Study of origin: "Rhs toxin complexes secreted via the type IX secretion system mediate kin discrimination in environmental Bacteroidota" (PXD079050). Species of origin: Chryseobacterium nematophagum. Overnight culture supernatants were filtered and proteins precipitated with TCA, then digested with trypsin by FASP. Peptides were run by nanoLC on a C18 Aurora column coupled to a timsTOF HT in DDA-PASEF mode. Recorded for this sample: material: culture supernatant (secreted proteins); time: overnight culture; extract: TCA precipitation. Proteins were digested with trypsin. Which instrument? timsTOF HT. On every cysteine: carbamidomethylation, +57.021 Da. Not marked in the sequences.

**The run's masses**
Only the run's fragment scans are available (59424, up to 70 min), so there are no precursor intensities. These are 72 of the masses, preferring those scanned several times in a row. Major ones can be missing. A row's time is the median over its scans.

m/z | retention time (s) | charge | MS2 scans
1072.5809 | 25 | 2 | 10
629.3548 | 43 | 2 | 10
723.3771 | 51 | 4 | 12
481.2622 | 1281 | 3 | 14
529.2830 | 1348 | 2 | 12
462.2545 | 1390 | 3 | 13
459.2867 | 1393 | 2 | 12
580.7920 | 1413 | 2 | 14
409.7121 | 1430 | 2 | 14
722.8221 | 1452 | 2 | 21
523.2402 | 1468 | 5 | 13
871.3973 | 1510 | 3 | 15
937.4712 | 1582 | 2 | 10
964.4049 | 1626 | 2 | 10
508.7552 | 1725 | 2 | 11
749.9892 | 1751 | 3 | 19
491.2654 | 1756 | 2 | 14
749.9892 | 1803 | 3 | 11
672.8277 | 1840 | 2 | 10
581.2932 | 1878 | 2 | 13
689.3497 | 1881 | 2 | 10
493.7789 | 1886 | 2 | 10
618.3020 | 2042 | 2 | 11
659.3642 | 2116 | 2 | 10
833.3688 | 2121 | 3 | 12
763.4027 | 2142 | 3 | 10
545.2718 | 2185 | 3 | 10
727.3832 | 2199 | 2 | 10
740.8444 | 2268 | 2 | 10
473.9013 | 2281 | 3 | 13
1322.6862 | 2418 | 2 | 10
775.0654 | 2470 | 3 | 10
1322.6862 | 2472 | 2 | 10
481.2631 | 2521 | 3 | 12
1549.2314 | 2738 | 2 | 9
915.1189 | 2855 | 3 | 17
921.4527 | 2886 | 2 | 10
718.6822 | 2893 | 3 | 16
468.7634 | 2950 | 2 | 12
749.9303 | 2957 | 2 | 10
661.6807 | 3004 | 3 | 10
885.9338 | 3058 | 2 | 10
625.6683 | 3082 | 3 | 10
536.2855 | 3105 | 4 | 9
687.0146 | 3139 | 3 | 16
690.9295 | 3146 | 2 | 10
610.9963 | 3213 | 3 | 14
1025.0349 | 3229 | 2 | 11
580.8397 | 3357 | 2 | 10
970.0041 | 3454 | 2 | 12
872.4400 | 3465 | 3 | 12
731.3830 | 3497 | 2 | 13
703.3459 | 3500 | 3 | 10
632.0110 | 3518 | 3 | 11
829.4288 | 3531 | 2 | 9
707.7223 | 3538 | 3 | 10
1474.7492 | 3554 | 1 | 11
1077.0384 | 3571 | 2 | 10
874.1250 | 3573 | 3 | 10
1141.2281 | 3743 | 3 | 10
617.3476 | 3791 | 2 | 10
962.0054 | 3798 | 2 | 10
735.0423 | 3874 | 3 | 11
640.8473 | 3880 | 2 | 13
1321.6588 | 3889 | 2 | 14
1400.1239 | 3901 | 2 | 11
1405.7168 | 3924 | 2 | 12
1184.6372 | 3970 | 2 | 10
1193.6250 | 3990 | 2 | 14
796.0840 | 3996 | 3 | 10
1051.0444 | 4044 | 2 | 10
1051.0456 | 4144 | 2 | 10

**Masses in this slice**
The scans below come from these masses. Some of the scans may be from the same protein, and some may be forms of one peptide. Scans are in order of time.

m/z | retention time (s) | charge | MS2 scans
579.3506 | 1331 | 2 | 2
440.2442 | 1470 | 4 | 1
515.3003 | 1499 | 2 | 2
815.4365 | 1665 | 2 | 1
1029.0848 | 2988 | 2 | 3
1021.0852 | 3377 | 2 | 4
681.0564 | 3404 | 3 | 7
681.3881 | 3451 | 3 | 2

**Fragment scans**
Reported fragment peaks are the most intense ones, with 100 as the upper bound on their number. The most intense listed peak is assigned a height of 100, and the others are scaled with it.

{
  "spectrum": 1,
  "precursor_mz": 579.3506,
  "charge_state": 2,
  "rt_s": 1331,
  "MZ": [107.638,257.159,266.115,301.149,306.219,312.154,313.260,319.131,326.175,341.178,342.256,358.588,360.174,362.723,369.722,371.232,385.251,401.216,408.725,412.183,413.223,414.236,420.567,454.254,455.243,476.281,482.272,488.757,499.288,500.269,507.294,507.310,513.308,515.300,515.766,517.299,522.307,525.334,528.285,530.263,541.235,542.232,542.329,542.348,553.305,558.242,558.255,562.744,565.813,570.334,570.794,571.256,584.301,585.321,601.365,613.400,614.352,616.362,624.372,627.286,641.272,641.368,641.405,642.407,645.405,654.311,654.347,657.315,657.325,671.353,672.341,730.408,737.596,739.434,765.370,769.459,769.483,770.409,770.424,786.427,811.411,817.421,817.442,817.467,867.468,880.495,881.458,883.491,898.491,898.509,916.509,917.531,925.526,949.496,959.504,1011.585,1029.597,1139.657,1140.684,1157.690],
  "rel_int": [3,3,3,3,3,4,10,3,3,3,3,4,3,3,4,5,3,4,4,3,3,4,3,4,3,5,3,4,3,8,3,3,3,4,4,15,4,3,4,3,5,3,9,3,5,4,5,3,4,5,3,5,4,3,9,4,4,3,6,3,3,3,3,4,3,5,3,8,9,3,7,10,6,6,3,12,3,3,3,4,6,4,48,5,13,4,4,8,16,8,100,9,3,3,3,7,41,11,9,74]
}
What each peak is: 517.299 is y4 | 616.362 is y5 | 730.408 is y6 | 817.442 is y7 | 916.509 is y8 | 1029.597 is y9 | 515.300 is y9++ | 542.329 is b5 | 641.405 is b6 | 769.459 is b7 | 898.491 is b8 | 1011.585 is b9 | 371.232 is y3-H2O | 499.288 is y4-H2O | 500.269 is y4-NH3 | 624.372 is b6-NH3 | 880.495 is b8-H2O | 313.260 is a3 | 613.400 is a6 | 1157.690 is parent | 301.149 is int. VSN | 414.236 is int. IVSN
Best match: KIVSNVQEIK (very high, 99%)
Protein: Glutamine--fructose-6-phosphate aminotransferase [isomerizing] (glmS, A0A3M7L8C3)

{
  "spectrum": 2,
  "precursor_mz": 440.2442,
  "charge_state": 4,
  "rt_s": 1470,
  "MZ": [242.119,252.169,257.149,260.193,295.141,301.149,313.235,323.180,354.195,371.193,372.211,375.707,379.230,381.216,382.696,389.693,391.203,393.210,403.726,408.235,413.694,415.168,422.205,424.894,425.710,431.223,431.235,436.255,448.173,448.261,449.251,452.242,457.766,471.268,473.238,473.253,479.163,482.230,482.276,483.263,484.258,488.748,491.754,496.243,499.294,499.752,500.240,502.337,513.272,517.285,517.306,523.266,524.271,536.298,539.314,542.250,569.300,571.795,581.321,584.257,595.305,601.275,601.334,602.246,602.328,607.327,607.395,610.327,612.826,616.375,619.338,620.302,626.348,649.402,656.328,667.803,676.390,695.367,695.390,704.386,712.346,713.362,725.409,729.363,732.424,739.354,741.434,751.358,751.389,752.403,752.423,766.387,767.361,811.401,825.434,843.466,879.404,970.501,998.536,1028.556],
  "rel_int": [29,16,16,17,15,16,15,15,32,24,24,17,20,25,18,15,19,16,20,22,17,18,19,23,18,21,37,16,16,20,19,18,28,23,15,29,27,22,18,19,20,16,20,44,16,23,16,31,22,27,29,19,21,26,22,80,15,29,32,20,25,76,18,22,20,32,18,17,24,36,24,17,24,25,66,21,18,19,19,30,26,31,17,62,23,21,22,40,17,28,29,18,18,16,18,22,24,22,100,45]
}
What each peak is: 260.193 is y2 | 517.306 is y4 | 616.375 is y5 | 323.180 is b3 | 601.275 is b5 | 729.363 is b6 | 471.268 is b8++ | 1028.556 is b9 | 571.795 is b10++ | 372.211 is y3-NH3 | 499.294 is y4-H2O | 584.257 is b5-NH3 | 712.346 is b6-NH3 | 825.434 is b7-NH3 | 612.826 is b11-NH3++
Best match: KGHYDKIVSNVQEIK (very high, 99%)
Protein: Glutamine--fructose-6-phosphate aminotransferase [isomerizing] (glmS, A0A3M7L8C3)

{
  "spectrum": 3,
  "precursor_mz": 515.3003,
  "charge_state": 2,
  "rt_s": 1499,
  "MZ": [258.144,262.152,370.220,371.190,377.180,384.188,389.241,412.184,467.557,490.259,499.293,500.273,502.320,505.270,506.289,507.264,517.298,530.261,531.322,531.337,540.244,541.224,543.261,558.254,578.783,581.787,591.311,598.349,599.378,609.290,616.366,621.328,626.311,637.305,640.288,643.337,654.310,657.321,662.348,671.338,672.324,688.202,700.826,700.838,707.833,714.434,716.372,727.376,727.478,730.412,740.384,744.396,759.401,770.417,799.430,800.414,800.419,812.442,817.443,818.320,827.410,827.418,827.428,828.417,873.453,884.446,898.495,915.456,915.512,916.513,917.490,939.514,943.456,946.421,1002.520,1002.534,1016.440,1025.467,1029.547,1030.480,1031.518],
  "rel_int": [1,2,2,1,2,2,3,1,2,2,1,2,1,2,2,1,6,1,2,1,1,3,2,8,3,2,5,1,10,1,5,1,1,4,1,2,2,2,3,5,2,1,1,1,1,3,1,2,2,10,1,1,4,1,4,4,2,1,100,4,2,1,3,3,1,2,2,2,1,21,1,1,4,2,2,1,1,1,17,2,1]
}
Against scan 1, this peptide measures about 128.10 Da lighter. The peaks in common include that scan's y4, y5, y6, y7 and y8.
What each peak is: 389.241 is y3 | 517.298 is y4 | 616.366 is y5 | 730.412 is y6 | 817.443 is y7 | 916.513 is y8 | 499.293 is y4-H2O | 500.273 is y4-NH3 | 799.430 is y7-H2O | 800.414 is y7-NH3 | 898.495 is y8-H2O
Best match: IVSNVQEIK (very high, 99%)
Protein: Glutamine--fructose-6-phosphate aminotransferase [isomerizing] (glmS, A0A3M7L8C3)

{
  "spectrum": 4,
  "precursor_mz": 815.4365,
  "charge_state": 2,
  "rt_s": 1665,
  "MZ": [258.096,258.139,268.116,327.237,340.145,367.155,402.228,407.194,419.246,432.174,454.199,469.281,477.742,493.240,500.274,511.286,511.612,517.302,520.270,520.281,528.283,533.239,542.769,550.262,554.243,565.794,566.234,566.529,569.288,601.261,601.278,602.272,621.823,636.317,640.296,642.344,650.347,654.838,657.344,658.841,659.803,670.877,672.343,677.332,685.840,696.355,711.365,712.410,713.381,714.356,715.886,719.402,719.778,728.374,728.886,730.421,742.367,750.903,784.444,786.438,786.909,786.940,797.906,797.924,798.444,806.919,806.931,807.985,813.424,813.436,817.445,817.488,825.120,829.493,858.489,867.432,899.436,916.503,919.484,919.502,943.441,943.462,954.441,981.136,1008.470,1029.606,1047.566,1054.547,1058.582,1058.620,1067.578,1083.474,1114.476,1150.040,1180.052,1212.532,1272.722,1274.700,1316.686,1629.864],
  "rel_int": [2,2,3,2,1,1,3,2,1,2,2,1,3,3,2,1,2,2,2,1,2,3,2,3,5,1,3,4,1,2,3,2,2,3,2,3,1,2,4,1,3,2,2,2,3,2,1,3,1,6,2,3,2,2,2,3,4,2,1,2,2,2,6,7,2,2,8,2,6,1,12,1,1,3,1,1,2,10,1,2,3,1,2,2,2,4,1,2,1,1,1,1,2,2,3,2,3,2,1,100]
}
Compared with scan 1, the neutral mass is about 472.17 Da heavier. Shared peaks include that scan's y4, y6, y7, y8 and y9.
What each peak is: 517.302 is y4 | 730.421 is y6 | 817.445 is y7 | 916.503 is y8 | 1029.606 is y9 | 1272.722 is y11 | 786.909 is y13++ | 601.278 is b5 | 714.356 is b6 | 813.424 is b7 | 685.840 is b12++ | 742.367 is b13++ | 500.274 is y4-NH3 | 712.410 is y6-H2O | 713.381 is y6-NH3 | 340.145 is b3-H2O | 696.355 is b6-H2O | 677.332 is b12-NH3++ | 806.919 is parent-NH3++ | 1629.864 is parent | 407.194 is int. YDK | 520.281 is int. YDKI
Best match: GHYDKIVSNVQEIK (very high, 99%)
Protein: Glutamine--fructose-6-phosphate aminotransferase [isomerizing] (glmS, A0A3M7L8C3)

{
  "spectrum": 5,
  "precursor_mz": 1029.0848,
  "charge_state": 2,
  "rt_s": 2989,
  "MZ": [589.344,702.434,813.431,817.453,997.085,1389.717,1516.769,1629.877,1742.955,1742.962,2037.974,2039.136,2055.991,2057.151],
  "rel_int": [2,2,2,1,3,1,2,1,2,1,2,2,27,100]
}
What each peak is: 589.344 is b6 | 702.434 is b7 | 817.453 is b8 | 1516.769 is b14 | 1629.877 is b15 | 1742.955 is b16 | 2057.151 is parent
Best match: HGPIALIDENM[+15.9949]PIVIIAPK (high, 90%)
Protein: Glutamine--fructose-6-phosphate aminotransferase [isomerizing] (glmS, A0A3M7L8C3)

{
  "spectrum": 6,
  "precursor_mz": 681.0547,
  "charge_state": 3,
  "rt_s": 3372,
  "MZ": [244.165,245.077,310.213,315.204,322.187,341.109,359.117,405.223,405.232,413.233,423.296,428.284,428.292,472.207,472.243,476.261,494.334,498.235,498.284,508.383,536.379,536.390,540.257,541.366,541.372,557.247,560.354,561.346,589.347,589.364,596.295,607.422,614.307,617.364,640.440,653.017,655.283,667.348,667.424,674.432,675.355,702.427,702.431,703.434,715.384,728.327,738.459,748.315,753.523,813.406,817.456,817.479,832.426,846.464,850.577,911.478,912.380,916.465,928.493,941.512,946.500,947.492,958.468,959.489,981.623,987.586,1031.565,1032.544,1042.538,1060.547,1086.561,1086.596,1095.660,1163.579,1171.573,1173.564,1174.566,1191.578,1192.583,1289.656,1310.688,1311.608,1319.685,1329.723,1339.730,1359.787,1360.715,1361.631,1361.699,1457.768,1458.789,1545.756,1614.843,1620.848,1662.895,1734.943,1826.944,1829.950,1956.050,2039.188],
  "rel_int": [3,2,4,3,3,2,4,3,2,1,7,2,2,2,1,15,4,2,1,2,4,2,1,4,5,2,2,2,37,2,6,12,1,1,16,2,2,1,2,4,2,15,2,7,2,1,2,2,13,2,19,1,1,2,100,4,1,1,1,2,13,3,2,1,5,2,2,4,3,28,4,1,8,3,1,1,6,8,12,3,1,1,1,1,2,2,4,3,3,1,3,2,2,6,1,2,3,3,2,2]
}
Against scan 5, the neutral mass is about 16.01 Da lighter. Recurring here: that scan's b6, b7 and b8.
What each peak is: 244.165 is y2 | 315.204 is y3 | 428.284 is y4 | 541.372 is y5 | 640.440 is y6 | 753.523 is y7 | 850.577 is y8 | 981.623 is y9 | 1095.660 is y10 | 1339.730 is y12 | 405.223 is b4 | 476.261 is b5 | 589.347 is b6 | 702.431 is b7 | 817.456 is b8 | 946.500 is b9 | 1060.547 is b10 | 1191.578 is b11 | 596.295 is b11++ | 928.493 is b9-H2O | 1042.538 is b10-H2O | 1173.564 is b11-H2O | 1174.566 is b11-NH3 | 674.432 is a7 | 1032.544 is a10 | 245.077 is int. DE | 310.213 is int. PIV | 341.109 is int. DEN-H2O | 359.117 is int. DEN | 423.296 is int. PIVI | 472.207 is int. IDEN | 536.379 is int. PIVII | 607.422 is int. PIVIIA | 1192.583 is b11 isotope
Best match: HGPIALIDENMPIVIIAPK (very high, 99%)
Protein: Glutamine--fructose-6-phosphate aminotransferase [isomerizing] (glmS, A0A3M7L8C3)

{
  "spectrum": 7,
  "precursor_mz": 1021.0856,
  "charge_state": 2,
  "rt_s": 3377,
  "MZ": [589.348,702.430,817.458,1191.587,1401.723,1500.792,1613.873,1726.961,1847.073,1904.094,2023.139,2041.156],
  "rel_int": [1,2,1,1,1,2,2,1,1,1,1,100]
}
The same neutral mass as scan 6, at another charge and at about the same time. Shared peaks include scan 6's b6, b7, b8 and b11.
What each peak is: 1847.073 is y17 | 1904.094 is y18 | 589.348 is b6 | 702.430 is b7 | 817.458 is b8 | 1191.587 is b11 | 1401.723 is b13 | 1500.792 is b14 | 1613.873 is b15 | 1726.961 is b16 | 2041.156 is parent
Best match: HGPIALIDENMPIVIIAPK (high, 90%)
Protein: Glutamine--fructose-6-phosphate aminotransferase [isomerizing] (glmS, A0A3M7L8C3)

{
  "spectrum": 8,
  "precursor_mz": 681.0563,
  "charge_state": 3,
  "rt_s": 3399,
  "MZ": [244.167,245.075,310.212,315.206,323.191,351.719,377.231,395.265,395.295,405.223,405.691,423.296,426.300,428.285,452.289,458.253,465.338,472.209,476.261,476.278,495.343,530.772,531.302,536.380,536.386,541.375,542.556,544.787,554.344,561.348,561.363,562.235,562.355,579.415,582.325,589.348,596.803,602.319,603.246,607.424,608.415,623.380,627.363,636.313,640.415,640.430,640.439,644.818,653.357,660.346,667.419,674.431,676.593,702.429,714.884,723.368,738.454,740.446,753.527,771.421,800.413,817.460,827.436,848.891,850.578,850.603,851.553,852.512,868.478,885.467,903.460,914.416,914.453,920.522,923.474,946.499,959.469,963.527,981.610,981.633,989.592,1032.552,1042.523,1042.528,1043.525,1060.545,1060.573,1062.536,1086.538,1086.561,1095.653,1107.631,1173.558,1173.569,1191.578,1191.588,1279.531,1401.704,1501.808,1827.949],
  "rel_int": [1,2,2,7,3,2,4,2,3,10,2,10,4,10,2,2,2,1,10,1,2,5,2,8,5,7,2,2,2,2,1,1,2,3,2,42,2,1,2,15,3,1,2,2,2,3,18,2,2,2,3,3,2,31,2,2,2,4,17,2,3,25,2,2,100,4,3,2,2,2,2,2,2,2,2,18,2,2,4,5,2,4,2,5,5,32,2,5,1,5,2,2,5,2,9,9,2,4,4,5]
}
The same precursor as scan 6 and at about the same time. Recurring here: scan 6's y3, y4, y5, y6, y7, y8, y9 and y10.
What each peak is: 244.167 is y2 | 315.206 is y3 | 428.285 is y4 | 541.375 is y5 | 640.439 is y6 | 753.527 is y7 | 850.578 is y8 | 981.610 is y9 | 1095.653 is y10 | 405.223 is b4 | 476.261 is b5 | 589.348 is b6 | 702.429 is b7 | 351.719 is b7++ | 817.460 is b8 | 946.499 is b9 | 1060.545 is b10 | 530.772 is b10++ | 1191.578 is b11 | 644.818 is b12++ | 1401.704 is b13 | 458.253 is b5-H2O | 1042.528 is b10-H2O | 1043.525 is b10-NH3 | 1173.569 is b11-H2O | 636.313 is b12-NH3++ | 377.231 is a4 | 561.348 is a6 | 674.431 is a7 | 1032.552 is a10 | 245.075 is int. DE | 310.212 is int. PIV | 395.265 is int. PIAL | 423.296 is int. PIVI | 536.380 is int. PIVII | 623.380 is int. PIALID
Best match: HGPIALIDENMPIVIIAPK (very high, 99%)
Protein: Glutamine--fructose-6-phosphate aminotransferase [isomerizing] (glmS, A0A3M7L8C3)

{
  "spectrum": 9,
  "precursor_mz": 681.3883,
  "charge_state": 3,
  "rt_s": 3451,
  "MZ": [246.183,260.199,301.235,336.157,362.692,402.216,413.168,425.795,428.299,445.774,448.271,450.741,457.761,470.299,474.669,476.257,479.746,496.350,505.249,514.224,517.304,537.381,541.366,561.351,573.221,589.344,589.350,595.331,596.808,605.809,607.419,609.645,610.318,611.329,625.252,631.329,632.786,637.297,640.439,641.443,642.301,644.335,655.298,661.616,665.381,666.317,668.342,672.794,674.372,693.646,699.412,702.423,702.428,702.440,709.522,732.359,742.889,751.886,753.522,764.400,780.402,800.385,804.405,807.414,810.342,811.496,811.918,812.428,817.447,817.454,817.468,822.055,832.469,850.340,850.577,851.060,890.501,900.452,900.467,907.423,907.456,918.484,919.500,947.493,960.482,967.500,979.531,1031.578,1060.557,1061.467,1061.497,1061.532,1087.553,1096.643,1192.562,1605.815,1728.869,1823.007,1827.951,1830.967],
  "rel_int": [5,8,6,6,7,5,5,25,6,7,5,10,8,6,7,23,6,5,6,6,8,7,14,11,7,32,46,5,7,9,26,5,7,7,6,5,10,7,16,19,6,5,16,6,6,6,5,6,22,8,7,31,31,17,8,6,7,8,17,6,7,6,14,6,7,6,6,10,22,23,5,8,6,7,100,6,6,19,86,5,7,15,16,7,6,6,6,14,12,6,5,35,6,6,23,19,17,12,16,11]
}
Relative to scan 7, the neutral mass is about 0.99 Da heavier. Shared peaks include that scan's b6, b7 and b8. Shifted by that mass: that scan's b11 to 1192.562.
What each peak is: 541.366 is y5 | 640.439 is y6 | 753.522 is y7 | 850.577 is y8 | 425.795 is y8++ | 1096.643 is y10 | 476.257 is b5 | 589.344 is b6 | 702.428 is b7 | 817.454 is b8 | 1061.532 is b10 | 1192.562 is b11 | 561.351 is a6 | 607.419 is int. PIVIIA
Best match: HGPIALIDEN[+0.9840]MPIVIIAPK (very high, 98%)
Protein: Glutamine--fructose-6-phosphate aminotransferase [isomerizing] (glmS, A0A3M7L8C3)

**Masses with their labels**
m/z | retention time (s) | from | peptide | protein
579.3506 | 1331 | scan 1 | KIVSNVQEIK | glmS
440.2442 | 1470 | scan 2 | KGHYDKIVSNVQEIK | glmS
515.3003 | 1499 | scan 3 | IVSNVQEIK | glmS
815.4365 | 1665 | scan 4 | GHYDKIVSNVQEIK | glmS
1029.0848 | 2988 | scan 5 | HGPIALIDENM[+15.9949]PIVIIAPK | glmS
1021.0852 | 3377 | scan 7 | HGPIALIDENMPIVIIAPK | glmS
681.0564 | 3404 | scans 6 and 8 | HGPIALIDENMPIVIIAPK | glmS
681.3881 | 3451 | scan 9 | HGPIALIDEN[+0.9840]MPIVIIAPK | glmS

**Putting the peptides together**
- Scans 1, 2, 3, 4, 5, 6, 7, 8 and 9: 5 peptides of Glutamine--fructose-6-phosphate aminotransferase [isomerizing] (glmS, A0A3M7L8C3). These scans cover residues 513-546 of its 617 residues.